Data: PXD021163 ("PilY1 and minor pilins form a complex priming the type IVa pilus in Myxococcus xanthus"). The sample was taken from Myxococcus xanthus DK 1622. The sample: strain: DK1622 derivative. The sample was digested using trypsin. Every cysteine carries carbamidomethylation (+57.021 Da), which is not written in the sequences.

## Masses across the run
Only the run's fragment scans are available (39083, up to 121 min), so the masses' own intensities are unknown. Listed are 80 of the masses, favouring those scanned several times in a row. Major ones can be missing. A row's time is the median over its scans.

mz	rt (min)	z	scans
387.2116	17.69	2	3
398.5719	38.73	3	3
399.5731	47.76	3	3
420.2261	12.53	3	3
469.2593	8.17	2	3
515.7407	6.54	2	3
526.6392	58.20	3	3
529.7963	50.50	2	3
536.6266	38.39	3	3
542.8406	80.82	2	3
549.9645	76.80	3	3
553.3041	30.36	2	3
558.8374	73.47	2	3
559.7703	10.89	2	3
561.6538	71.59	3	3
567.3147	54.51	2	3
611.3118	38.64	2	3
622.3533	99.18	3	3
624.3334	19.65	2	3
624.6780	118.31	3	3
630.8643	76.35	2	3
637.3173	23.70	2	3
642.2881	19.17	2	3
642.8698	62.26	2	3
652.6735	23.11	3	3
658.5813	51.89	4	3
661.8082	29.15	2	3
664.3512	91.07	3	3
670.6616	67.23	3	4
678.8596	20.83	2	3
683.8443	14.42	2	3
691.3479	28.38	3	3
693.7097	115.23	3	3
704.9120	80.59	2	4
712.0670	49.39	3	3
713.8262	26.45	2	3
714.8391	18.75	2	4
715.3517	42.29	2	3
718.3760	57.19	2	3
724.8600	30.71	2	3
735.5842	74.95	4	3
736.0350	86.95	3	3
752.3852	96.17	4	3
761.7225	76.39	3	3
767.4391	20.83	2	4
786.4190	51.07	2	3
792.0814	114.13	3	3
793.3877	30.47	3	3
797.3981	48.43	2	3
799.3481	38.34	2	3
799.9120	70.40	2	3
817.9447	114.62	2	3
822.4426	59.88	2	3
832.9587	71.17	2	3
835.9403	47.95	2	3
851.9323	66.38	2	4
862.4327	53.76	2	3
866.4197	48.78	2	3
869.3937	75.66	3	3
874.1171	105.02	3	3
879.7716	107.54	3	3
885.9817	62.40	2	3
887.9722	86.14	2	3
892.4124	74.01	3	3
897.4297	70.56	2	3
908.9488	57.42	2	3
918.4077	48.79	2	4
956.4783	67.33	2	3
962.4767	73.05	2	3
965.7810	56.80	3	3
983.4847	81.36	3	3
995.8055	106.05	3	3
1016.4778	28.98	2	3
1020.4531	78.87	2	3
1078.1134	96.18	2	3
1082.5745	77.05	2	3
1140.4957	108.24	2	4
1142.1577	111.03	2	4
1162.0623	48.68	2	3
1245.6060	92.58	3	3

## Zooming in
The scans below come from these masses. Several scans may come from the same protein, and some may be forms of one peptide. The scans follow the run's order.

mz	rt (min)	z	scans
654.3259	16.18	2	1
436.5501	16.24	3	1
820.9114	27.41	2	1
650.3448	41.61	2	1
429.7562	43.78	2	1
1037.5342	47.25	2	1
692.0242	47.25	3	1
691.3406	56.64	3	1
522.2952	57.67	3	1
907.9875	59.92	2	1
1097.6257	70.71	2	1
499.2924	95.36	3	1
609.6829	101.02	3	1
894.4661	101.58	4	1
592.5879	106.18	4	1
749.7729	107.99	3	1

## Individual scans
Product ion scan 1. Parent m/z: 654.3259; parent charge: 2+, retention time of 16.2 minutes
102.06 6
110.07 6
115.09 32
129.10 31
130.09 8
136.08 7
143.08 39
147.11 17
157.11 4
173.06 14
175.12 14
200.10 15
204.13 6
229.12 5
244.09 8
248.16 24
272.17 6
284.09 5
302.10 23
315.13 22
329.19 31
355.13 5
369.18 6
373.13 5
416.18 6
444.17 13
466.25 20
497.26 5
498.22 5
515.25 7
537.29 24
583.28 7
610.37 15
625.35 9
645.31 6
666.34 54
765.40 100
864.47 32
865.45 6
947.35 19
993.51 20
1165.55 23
Fragment annotation: y1 175.12 | y2 272.17 | y3 329.19 | y4 466.25 | y5 537.29 | y6 666.34 | y7 765.40 | y8 864.47 | y9 993.51 | y9^2+ 497.26 | y11 1165.55 | y11^2+ 583.28 | b2 143.08 | b3 200.10 | b4 315.13 | b5 444.17 | y1-H2O 157.11 | a2 115.09 | a5 416.18 | p-H2O^2+ 645.31 | int GD 173.06 | int EV 229.12 | int AGD 244.09 | int GDE-H2O 284.09 | int GDE 302.10 | int AGDE 373.13 | immonium E 102.06 | immonium H 110.07
Suggested sequence: AAGDEVVEAHGPR 90%
Source protein: GDP-4-dehydro-6-deoxy-D-mannose reductase (rmd, Q1D1J5)

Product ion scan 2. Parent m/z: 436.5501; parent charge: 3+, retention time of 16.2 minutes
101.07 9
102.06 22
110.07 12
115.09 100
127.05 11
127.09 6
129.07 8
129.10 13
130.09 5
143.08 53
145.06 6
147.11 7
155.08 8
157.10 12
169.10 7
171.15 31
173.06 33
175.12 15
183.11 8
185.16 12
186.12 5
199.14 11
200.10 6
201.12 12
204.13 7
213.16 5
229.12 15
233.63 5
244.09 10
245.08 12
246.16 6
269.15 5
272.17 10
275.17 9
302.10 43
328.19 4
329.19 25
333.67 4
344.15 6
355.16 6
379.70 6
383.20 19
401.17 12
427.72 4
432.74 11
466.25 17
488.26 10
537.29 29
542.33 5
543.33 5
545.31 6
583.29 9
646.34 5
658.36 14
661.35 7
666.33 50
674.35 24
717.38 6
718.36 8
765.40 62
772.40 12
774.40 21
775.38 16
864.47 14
The same neutral mass as scan 1, at another charge and at about the same time. Shared peaks include scan 1's y2, y3, y4, y5, y6, y7, y8 and y11^2+.
Fragment annotation: y1 175.12 | y2 272.17 | y3 329.19 | y4 466.25 | y4^2+ 233.63 | y5 537.29 | y5^2+ 269.15 | y6 666.33 | y6^2+ 333.67 | y7 765.40 | y7^2+ 383.20 | y8 864.47 | y8^2+ 432.74 | y11^2+ 583.29 | b2 143.08 | b3 200.10 | y9-H2O^2+ 488.26 | a2 115.09 | int AG-CO 101.07 | int GP-CO 127.09 | int AG 129.07 | int GD-CO 145.06 | int GP 155.08 | int VV-CO 171.15 | int GD 173.06 | int VV 199.14 | int EV-CO 201.12 | int EV 229.12 | int AGD 244.09 | int DE 245.08 | int GDE 302.10 | int EVV 328.19 | int DEV 344.15 | int GDEV 401.17 | immonium E 102.06 | immonium H 110.07
Suggested sequence: AAGDEVVEAHGPR 99%
Source protein: GDP-4-dehydro-6-deoxy-D-mannose reductase (rmd, Q1D1J5)

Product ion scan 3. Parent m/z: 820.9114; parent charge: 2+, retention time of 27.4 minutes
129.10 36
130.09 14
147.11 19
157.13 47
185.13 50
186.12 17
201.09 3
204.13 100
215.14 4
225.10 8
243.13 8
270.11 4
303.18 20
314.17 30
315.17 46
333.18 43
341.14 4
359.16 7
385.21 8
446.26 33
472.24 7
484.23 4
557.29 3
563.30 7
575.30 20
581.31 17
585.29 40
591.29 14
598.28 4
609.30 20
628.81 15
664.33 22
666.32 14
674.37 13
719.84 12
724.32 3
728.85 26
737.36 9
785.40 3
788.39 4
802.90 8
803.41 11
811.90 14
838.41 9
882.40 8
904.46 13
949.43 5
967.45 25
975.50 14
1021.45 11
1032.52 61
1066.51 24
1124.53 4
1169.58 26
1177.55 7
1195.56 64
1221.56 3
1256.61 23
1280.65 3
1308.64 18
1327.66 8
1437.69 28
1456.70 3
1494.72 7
Fragment annotation: y1 147.11 | y2 204.13 | y3 333.18 | y4 446.26 | y5 575.30 | y6 674.37 | y7 803.41 | y8 904.46 | y9 975.50 | y10 1032.52 | y11 1169.58 | y11^2+ 585.29 | y12 1256.61 | y12^2+ 628.81 | y13 1327.66 | y13^2+ 664.33 | y14 1456.70 | y14^2+ 728.85 | y15^2+ 785.40 | b2 185.13 | b3 314.17 | b4 385.21 | b5 472.24 | b6 609.30 | b7 666.32 | b8 737.36 | b9 838.41 | b10 967.45 | b10^2+ 484.23 | b11 1066.51 | b12 1195.56 | b12^2+ 598.28 | b13 1308.64 | b14 1437.69 | b15 1494.72 | y1-H2O 129.10 | y1-NH3 130.09 | y2-H2O 186.12 | y3-H2O 315.17 | y5-H2O 557.29 | y14-H2O^2+ 719.84 | b6-H2O 591.29 | b10-H2O 949.43 | b12-H2O 1177.55 | a2 157.13 | a6 581.31 | a13 1280.65 | p-H2O^2+ 811.90 | int EA 201.09 | int IE-CO 215.14 | int SH 225.10 | int IE 243.13 | int GATE 359.16
Suggested sequence: AIEASHGATEVEIEGK 99%
Source protein: Aminotransferase, class II (MXAN_3748, Q1D5Z3)

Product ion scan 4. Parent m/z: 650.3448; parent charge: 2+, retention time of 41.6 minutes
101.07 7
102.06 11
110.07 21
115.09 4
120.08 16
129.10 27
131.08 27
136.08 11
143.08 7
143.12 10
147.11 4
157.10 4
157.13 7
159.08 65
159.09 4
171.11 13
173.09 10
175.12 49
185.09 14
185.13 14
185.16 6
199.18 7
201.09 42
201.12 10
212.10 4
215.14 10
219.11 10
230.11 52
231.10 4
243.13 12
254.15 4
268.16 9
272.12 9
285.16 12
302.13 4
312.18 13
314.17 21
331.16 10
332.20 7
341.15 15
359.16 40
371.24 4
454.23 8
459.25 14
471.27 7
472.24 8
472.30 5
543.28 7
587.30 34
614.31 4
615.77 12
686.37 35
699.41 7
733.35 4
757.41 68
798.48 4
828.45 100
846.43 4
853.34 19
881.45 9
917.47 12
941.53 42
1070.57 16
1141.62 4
Fragment annotation: y1 175.12 | y2 312.18 | y3 459.25 | y4 587.30 | y5 686.37 | y6 757.41 | y7 828.45 | y8 941.53 | y8^2+ 471.27 | y9 1070.57 | y10 1141.62 | b2 159.08 | b3 230.11 | b4 359.16 | b5 472.24 | b6 543.28 | b7 614.31 | b3-H2O 212.10 | b4-H2O 341.15 | b5-H2O 454.23 | a2 131.08 | a4 331.16 | int AA-CO 115.09 | int AA 143.08 | int AV-CO 143.12 | int LA-CO 157.13 | int AV 171.11 | int AE-CO 173.09 | int LA 185.13 | int AE 201.09 | int EL-CO 215.14 | int EL 243.13 | int AAE 272.12 | int AEL 314.17 | immonium Q 101.07 | immonium E 102.06 | immonium H 110.07 | immonium F 120.08
Suggested sequence: SAAELAAVQFHR 99%
Source protein: GDP-4-dehydro-6-deoxy-D-mannose reductase (rmd, Q1D1J5)

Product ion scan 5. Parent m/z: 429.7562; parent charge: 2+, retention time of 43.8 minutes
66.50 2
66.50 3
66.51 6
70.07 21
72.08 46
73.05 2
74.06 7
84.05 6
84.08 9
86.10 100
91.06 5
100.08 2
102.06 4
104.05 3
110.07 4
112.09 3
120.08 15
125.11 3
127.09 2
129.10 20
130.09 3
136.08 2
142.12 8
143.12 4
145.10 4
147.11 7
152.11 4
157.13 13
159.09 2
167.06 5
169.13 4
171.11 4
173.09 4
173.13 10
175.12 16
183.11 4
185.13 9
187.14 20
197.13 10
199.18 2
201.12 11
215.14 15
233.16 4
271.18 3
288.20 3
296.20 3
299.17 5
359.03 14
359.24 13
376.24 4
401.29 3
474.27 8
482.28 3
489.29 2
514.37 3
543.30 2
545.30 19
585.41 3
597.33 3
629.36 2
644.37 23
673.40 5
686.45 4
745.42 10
Fragment annotation: y1 175.12 | y2 288.20 | y3 359.24 | y4 474.27 | y5 545.30 | y6 644.37 | y7 745.42 | b2 215.14 | y2-NH3 271.18 | b2-H2O 197.13 | b3-H2O 296.20 | a2 187.14 | int VA-CO 143.12 | int AL-CO 157.13 | int VA 171.11 | int TV-CO 173.13 | int TV-H2O 183.11 | int AL 185.13 | int TV 201.12 | immonium V 72.08 | immonium T 74.06 | immonium L/I 86.10 | immonium R-NH3 112.09
Suggested sequence: LTVADALR 99%
Source protein: GDP-4-dehydro-6-deoxy-D-mannose reductase (rmd, Q1D1J5)

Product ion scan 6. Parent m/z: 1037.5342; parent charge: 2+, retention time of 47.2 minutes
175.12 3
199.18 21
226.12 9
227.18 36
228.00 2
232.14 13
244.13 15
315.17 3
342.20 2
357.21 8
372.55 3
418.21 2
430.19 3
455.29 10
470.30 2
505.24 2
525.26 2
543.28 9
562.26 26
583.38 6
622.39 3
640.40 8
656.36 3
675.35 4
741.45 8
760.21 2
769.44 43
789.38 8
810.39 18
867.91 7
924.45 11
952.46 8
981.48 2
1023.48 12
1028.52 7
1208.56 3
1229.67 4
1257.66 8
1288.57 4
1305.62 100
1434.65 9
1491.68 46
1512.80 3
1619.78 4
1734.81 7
Fragment annotation: y1 175.12 | y2 232.14 | y4 418.21 | y5 505.24 | y6 562.26 | y7 675.35 | y8 789.38 | y9 952.46 | y10 1023.48 | y12 1208.56 | y13 1305.62 | y14 1434.65 | y15 1491.68 | y16 1619.78 | y16^2+ 810.39 | y17 1734.81 | y17^2+ 867.91 | y18^2+ 924.45 | b2 227.18 | b4 455.29 | b5 583.38 | b6 640.40 | b7 769.44 | b14 1512.80 | b6-H2O 622.39 | a2 199.18 | a7 741.45 | p-H2O^2+ 1028.52 | int DK 244.13 | int KGE 315.17 | int LLD 342.20 | int LDK 357.21 | int DKGE 430.19
Suggested sequence: LLLDKGEPGQAYNIGSGEGR 99%
Source protein: GDP-4-dehydro-6-deoxy-D-mannose reductase (rmd, Q1D1J5)

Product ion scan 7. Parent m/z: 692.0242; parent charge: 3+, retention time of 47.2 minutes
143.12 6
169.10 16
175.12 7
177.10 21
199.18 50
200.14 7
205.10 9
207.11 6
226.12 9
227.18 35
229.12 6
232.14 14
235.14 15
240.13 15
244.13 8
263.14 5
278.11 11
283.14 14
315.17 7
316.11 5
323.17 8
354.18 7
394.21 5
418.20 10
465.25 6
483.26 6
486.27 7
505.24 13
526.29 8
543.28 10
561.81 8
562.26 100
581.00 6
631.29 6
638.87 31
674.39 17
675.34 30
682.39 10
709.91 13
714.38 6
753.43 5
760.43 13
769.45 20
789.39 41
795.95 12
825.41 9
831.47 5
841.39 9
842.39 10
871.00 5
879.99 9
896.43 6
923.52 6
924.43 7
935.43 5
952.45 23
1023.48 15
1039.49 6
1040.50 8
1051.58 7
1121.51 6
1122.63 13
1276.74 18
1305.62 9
Same neutral mass as scan 6, at another charge and at about the same time. The peaks in common include that scan's y4, y5, y6, y7, y8, y9, y10 and y13.
Fragment annotation: y1 175.12 | y2 232.14 | y4 418.20 | y5 505.24 | y6 562.26 | y7 675.34 | y8 789.39 | y9 952.45 | y10 1023.48 | y13 1305.62 | b2 227.18 | b7 769.45 | b9 923.52 | b10 1051.58 | b10^2+ 526.29 | b11 1122.63 | b11^2+ 561.81 | y9-NH3 935.43 | a2 199.18 | int LD 229.12 | int DK 244.13 | int YN 278.11 | int PGQ 283.14 | int KGE 315.17 | int PGQA 354.18 | int PGQAYN 631.29
Suggested sequence: LLLDKGEPGQAYNIGSGEGR 99%
Source protein: GDP-4-dehydro-6-deoxy-D-mannose reductase (rmd, Q1D1J5)

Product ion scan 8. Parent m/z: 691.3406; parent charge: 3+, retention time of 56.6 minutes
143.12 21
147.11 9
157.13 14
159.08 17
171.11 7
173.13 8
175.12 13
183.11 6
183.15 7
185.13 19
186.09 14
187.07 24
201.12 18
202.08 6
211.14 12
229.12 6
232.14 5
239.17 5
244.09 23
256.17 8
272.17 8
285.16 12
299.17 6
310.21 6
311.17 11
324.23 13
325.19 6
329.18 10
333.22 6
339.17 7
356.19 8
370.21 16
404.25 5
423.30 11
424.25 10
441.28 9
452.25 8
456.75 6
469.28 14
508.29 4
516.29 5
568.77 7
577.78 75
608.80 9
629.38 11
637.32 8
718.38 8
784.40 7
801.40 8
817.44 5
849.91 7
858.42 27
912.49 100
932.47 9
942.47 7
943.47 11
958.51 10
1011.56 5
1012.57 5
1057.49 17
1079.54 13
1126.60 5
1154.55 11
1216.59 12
Fragment annotation: y1 147.11 | y3 333.22 | y4 404.25 | y7 718.38 | y8 817.44 | y9 932.47 | y10 1079.54 | y11 1216.59 | y11^2+ 608.80 | y15^2+ 801.40 | y16^2+ 858.42 | y18^2+ 943.47 | b2 187.07 | b3 244.09 | y16-NH3^2+ 849.91 | b4-H2O 339.17 | a2 159.08 | int GIN 285.16 | int NAL 299.17
Suggested sequence: GEGINSNALHFDVANEASVK 99%
Source protein: GDP-4-dehydro-6-deoxy-D-mannose reductase (rmd, Q1D1J5)

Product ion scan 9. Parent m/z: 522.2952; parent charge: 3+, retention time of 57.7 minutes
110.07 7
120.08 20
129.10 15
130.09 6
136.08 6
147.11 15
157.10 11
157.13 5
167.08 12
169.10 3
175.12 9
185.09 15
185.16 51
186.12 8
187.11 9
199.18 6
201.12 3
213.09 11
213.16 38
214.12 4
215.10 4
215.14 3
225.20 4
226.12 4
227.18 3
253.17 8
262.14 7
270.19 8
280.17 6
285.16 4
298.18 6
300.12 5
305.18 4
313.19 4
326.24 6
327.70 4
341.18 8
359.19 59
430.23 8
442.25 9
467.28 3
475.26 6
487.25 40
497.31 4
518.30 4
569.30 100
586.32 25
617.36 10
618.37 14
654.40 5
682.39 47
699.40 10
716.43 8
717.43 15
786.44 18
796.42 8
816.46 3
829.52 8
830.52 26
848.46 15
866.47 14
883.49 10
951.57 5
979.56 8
Fragment annotation: y1 147.11 | y2 262.14 | y3 359.19 | y4 430.23 | y5 487.25 | y6 586.32 | y7 699.40 | y8 786.44 | y9 883.49 | y9^2+ 442.25 | b2 270.19 | b5 569.30 | b5^2+ 285.16 | b6 682.39 | b8 866.47 | b9 979.56 | y1-H2O 129.10 | y1-NH3 130.09 | y3-H2O 341.18 | b2-NH3 253.17 | b3-H2O^2+ 175.12 | b8-H2O 848.46 | a6 654.40 | a9 951.57 | int VG 157.10 | int PS-H2O 167.08 | int AP 169.10 | int PS 185.09 | int SL 201.12 | int PD 213.09 | int GAP 226.12 | int IPS-H2O 280.17 | int IPS 298.18 | int PSD 300.12
Suggested sequence: LRPSDIPSLVGAPDK 99%
Source protein: GDP-4-dehydro-6-deoxy-D-mannose reductase (rmd, Q1D1J5)
Probably mixed in: VLLVVNVASK, 2+, precursor 521.34. Ions: b2 213.16 | y3 305.18 | b3 326.24 | y5 518.30 | y6 617.36 | y7 716.43 | y8 829.52

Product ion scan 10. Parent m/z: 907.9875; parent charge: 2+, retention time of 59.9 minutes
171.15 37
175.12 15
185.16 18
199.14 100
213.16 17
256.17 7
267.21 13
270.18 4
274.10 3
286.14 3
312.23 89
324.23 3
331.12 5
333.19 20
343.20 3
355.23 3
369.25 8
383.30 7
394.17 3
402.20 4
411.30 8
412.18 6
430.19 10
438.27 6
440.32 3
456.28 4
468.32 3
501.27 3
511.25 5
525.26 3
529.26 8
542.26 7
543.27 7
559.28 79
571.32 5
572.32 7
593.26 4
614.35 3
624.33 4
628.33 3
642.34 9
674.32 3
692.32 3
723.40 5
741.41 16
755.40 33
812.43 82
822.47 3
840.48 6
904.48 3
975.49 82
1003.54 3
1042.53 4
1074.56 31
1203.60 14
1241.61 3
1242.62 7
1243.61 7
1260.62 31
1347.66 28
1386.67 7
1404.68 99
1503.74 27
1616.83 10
Fragment annotation: y1 175.12 | y3 333.19 | y5 559.28 | y7 755.40 | y8 812.43 | y9 975.49 | y10 1074.56 | y11 1203.60 | y12 1260.62 | y13 1347.66 | y14 1404.68 | y15 1503.74 | y16 1616.83 | b2 199.14 | b3 312.23 | b4 411.30 | b5 468.32 | b8 741.41 | b9 840.48 | b10 1003.54 | y5-NH3 542.26 | y12-H2O 1242.62 | y14-H2O 1386.67 | b8-H2O 723.40 | b9-H2O 822.47 | a2 171.15 | a4 383.30 | a5 440.32 | int VL-CO 185.16 | int VL 213.16 | int LVG 270.18 | int SGE 274.10 | int GEV 286.14 | int GSGE 331.12 | int VLVG 369.25 | y12-H2O 13C 1243.61
Suggested sequence: VVLVGSGEVYGPVPEGTR 99%
Source protein: GDP-4-dehydro-6-deoxy-D-mannose reductase (rmd, Q1D1J5)

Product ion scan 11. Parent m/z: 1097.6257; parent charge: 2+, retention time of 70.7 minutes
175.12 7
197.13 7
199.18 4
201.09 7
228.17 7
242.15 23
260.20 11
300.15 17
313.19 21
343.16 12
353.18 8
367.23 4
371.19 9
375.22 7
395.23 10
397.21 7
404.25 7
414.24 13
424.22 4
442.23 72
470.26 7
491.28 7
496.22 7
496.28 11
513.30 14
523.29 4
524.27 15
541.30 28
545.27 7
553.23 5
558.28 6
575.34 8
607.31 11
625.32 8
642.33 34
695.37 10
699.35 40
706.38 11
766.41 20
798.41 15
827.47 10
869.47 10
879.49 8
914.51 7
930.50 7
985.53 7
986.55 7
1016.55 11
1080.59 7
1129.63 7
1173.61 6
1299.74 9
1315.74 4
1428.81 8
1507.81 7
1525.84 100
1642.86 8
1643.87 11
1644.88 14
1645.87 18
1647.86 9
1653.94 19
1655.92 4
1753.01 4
Fragment annotation: y4 404.25 | y5 491.28 | y7 695.37 | y8 766.41 | y9 879.49 | y10 1016.55 | y11 1129.63 | y13 1299.74 | y15 1525.84 | y16 1653.94 | y16^2+ 827.47 | y17 1753.01 | b3 242.15 | b4 313.19 | b5 442.23 | b6 541.30 | b13 1315.74 | b14 1428.81 | y14-NH3^2+ 706.38 | b5-H2O 424.22 | b6-H2O 523.29 | b19-H2O^2+ 930.50 | a5 414.24 | a6 513.30 | int AE 201.09 | int VK 228.17 | int VAE 300.15 | int AVAE 371.19 | int PEGI 397.21
Suggested sequence: AAVAEVKPEGIIHLAGFSSVAK 90%
Source protein: GDP-4-dehydro-6-deoxy-D-mannose reductase (rmd, Q1D1J5)

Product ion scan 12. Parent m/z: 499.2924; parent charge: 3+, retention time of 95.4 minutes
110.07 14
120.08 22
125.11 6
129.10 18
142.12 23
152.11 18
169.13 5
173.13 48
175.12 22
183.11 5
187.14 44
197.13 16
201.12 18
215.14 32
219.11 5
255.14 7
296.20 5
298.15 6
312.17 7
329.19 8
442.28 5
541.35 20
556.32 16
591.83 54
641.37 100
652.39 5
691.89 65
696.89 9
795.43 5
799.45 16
Fragment annotation: y1 175.12 | y3 329.19 | y4 442.28 | y5 541.35 | y10^2+ 556.32 | y11^2+ 591.83 | y12^2+ 641.37 | y13^2+ 691.89 | b2 215.14 | y2-NH3 255.14 | y3-NH3 312.17 | b2-H2O 197.13 | b3-H2O 296.20 | a2 187.14 | int TV-CO 173.13 | int TV-H2O 183.11 | int TV 201.12
Suggested sequence: LTVADALRDVLGPR 99%
Source protein: GDP-4-dehydro-6-deoxy-D-mannose reductase (rmd, Q1D1J5)

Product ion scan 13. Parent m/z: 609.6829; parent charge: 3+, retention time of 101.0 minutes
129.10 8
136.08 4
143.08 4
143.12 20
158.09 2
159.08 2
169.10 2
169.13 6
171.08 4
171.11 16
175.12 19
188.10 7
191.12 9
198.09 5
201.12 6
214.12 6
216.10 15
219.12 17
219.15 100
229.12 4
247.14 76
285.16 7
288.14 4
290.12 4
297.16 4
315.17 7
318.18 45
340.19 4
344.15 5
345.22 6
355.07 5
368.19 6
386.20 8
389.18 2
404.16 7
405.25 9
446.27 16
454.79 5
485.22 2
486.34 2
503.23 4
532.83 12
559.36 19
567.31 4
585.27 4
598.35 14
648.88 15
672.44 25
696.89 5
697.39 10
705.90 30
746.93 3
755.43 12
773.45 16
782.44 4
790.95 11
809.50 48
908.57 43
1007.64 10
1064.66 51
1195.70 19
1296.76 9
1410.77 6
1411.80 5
Fragment annotation: y1 175.12 | y3 345.22 | y4 446.27 | y5 559.36 | y6 672.44 | y7 809.50 | y7^2+ 405.25 | y8 908.57 | y8^2+ 454.79 | y9 1007.64 | y10 1064.66 | y10^2+ 532.83 | y11 1195.70 | y11^2+ 598.35 | y12 1296.76 | y12^2+ 648.88 | y13^2+ 705.90 | y14^2+ 755.43 | y15^2+ 790.95 | b2 247.14 | b3 318.18 | y1-NH3 158.09 | y13-H2O^2+ 696.89 | y14-NH3^2+ 746.93 | y15-NH3^2+ 782.44 | a2 219.15 | int AV-CO 143.12 | int AV 171.11 | int NT-CO 188.10 | int NT-H2O 198.09 | int VN 214.12 | int NT 216.10 | int AVN 285.16 | int MGV 288.14 | int TMG 290.12 | int VNT-H2O 297.16 | int VNT 315.17 | int AVNT 386.20 | int TMGV 389.18 | int NTMG 404.16
Suggested sequence: VFAVNTMGVVHLLTAVR 99%
Source protein: GDP-4-dehydro-6-deoxy-D-mannose reductase (rmd, Q1D1J5)

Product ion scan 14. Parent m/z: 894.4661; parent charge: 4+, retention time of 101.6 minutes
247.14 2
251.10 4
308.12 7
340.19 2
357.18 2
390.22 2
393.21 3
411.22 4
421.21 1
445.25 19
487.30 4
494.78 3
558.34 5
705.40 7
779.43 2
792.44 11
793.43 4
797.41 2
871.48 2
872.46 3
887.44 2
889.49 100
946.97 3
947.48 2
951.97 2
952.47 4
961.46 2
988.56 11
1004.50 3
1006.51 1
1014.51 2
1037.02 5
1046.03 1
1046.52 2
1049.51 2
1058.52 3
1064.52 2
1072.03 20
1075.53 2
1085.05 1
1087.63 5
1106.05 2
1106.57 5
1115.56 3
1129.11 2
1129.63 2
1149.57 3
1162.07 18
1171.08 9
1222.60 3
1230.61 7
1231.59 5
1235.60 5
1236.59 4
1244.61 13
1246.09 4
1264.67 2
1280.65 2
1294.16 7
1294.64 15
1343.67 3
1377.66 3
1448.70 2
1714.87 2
Fragment annotation: y4 487.30 | y5 558.34 | y6 705.40 | y7 792.44 | y8 889.49 | y8^2+ 445.25 | y9 988.56 | y9^2+ 494.78 | y10 1087.63 | b2 251.10 | b3 308.12 | b4 421.21 | b10 1106.57 | b15 1714.87 | b19^2+ 1014.51 | b20^2+ 1072.03 | b22^2+ 1171.08 | b23^2+ 1244.61 | b24^2+ 1294.16 | b25^2+ 1343.67 | b28^3+ 1006.51 | y8-H2O 871.48 | y8-NH3 872.46 | b22-H2O^2+ 1162.07 | b23-H2O^2+ 1235.60 | a4 393.21 | int FV 247.14
Suggested sequence: SYGLEVVMARPFNHLGAGQDPTFVVPSFAAQIR 90%
Source protein: GDP-4-dehydro-6-deoxy-D-mannose reductase (rmd, Q1D1J5)

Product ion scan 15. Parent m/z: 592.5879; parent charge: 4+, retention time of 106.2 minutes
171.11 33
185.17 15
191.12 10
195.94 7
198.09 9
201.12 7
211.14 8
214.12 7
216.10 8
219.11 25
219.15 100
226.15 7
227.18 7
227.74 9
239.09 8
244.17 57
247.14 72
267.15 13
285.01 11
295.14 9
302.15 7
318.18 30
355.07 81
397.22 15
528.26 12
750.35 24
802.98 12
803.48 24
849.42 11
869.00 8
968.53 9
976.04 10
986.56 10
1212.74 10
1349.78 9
Against scan 13, the neutral mass is about 540.30 Da heavier. The peaks in common include scan 13's b2 and b3. Moved by the same mass, divided by the ion's charge: that scan's y4 to 986.56 (y9 here), y6 to 1212.74 (y11 here), y7 to 1349.78 (y12 here), y10^2+ to 802.98 (y15^2+ here), y13^2+ to 976.04 (y18^2+ here).
Fragment annotation: y2 244.17 | y9 986.56 | y11 1212.74 | y12 1349.78 | y15^2+ 802.98 | y18^2+ 976.04 | b2 247.14 | b3 318.18 | y2-H2O 226.15 | a2 219.15 | int AV 171.11 | int FA-CO 191.12 | int NT-H2O 198.09 | int VN 214.12 | int NT 216.10 | int FA 219.11 | int LL 227.18
Suggested sequence: VFAVNTMGVVHLLTAVRESVPK 90%
Source protein: GDP-4-dehydro-6-deoxy-D-mannose reductase (rmd, Q1D1J5)

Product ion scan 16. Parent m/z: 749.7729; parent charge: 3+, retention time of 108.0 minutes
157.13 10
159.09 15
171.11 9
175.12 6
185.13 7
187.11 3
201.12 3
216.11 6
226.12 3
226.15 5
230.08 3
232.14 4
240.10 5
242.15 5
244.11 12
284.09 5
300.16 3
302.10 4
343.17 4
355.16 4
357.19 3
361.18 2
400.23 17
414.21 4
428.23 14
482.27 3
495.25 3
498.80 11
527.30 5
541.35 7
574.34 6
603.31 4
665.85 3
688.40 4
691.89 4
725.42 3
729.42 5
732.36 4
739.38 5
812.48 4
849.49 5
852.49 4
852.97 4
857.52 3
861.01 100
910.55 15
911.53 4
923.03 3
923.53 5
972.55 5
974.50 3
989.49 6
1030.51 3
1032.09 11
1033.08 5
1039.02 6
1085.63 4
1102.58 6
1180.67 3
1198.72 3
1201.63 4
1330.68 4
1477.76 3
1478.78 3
Compared with scan 12, the neutral mass is about 751.44 Da heavier. Shared peaks include that scan's y1, y5 and y13^2+.
Fragment annotation: y1 175.12 | y5 541.35 | y7 812.48 | y9^2+ 498.80 | y13^2+ 691.89 | y16^2+ 861.01 | y17^2+ 910.55 | y19^2+ 1032.09 | y19^3+ 688.40 | b2 185.13 | b3 242.15 | b4 428.23 | b5 527.30 | y16-NH3^2+ 852.49 | a2 157.13 | a4 400.23 | int LG 171.11 | int TV 201.12 | int GW-CO 216.11 | int PK 226.15 | int GW 244.11 | int DAL 300.16 | int LGW 357.19 | immonium W 159.09
Suggested sequence: ALGWVPKLTVADALRDVLGPR 90%
Source protein: GDP-4-dehydro-6-deoxy-D-mannose reductase (rmd, Q1D1J5)

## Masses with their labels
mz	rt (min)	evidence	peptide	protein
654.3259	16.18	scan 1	AAGDEVVEAHGPR	rmd
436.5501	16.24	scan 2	AAGDEVVEAHGPR	rmd
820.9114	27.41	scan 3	AIEASHGATEVEIEGK	Aminotransferase, class II (Q1D5Z3)
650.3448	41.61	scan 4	SAAELAAVQFHR	rmd
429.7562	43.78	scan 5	LTVADALR	rmd
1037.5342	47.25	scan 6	LLLDKGEPGQAYNIGSGEGR	rmd
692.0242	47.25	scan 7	LLLDKGEPGQAYNIGSGEGR	rmd
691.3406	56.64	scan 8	GEGINSNALHFDVANEASVK	rmd
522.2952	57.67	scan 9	LRPSDIPSLVGAPDK	rmd
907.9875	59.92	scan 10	VVLVGSGEVYGPVPEGTR	rmd
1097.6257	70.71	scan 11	AAVAEVKPEGIIHLAGFSSVAK	rmd
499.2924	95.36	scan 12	LTVADALRDVLGPR	rmd
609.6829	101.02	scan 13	VFAVNTMGVVHLLTAVR	rmd
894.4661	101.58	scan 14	SYGLEVVMARPFNHLGAGQDPTFVVPSFAAQIR	rmd
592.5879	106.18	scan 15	VFAVNTMGVVHLLTAVRESVPK	rmd
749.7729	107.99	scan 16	ALGWVPKLTVADALRDVLGPR	rmd

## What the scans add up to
- Scans 1, 2, 4, 5, 6, 7, 8, 9, 10, 11, 12, 13, 14, 15 and 16: 13 peptides of GDP-4-dehydro-6-deoxy-D-mannose reductase (rmd, Q1D1J5). These scans cover residues 22-76, 84-105, 108-125, 143-187, 221-240, 266-280 and 283-303 of its 308 residues.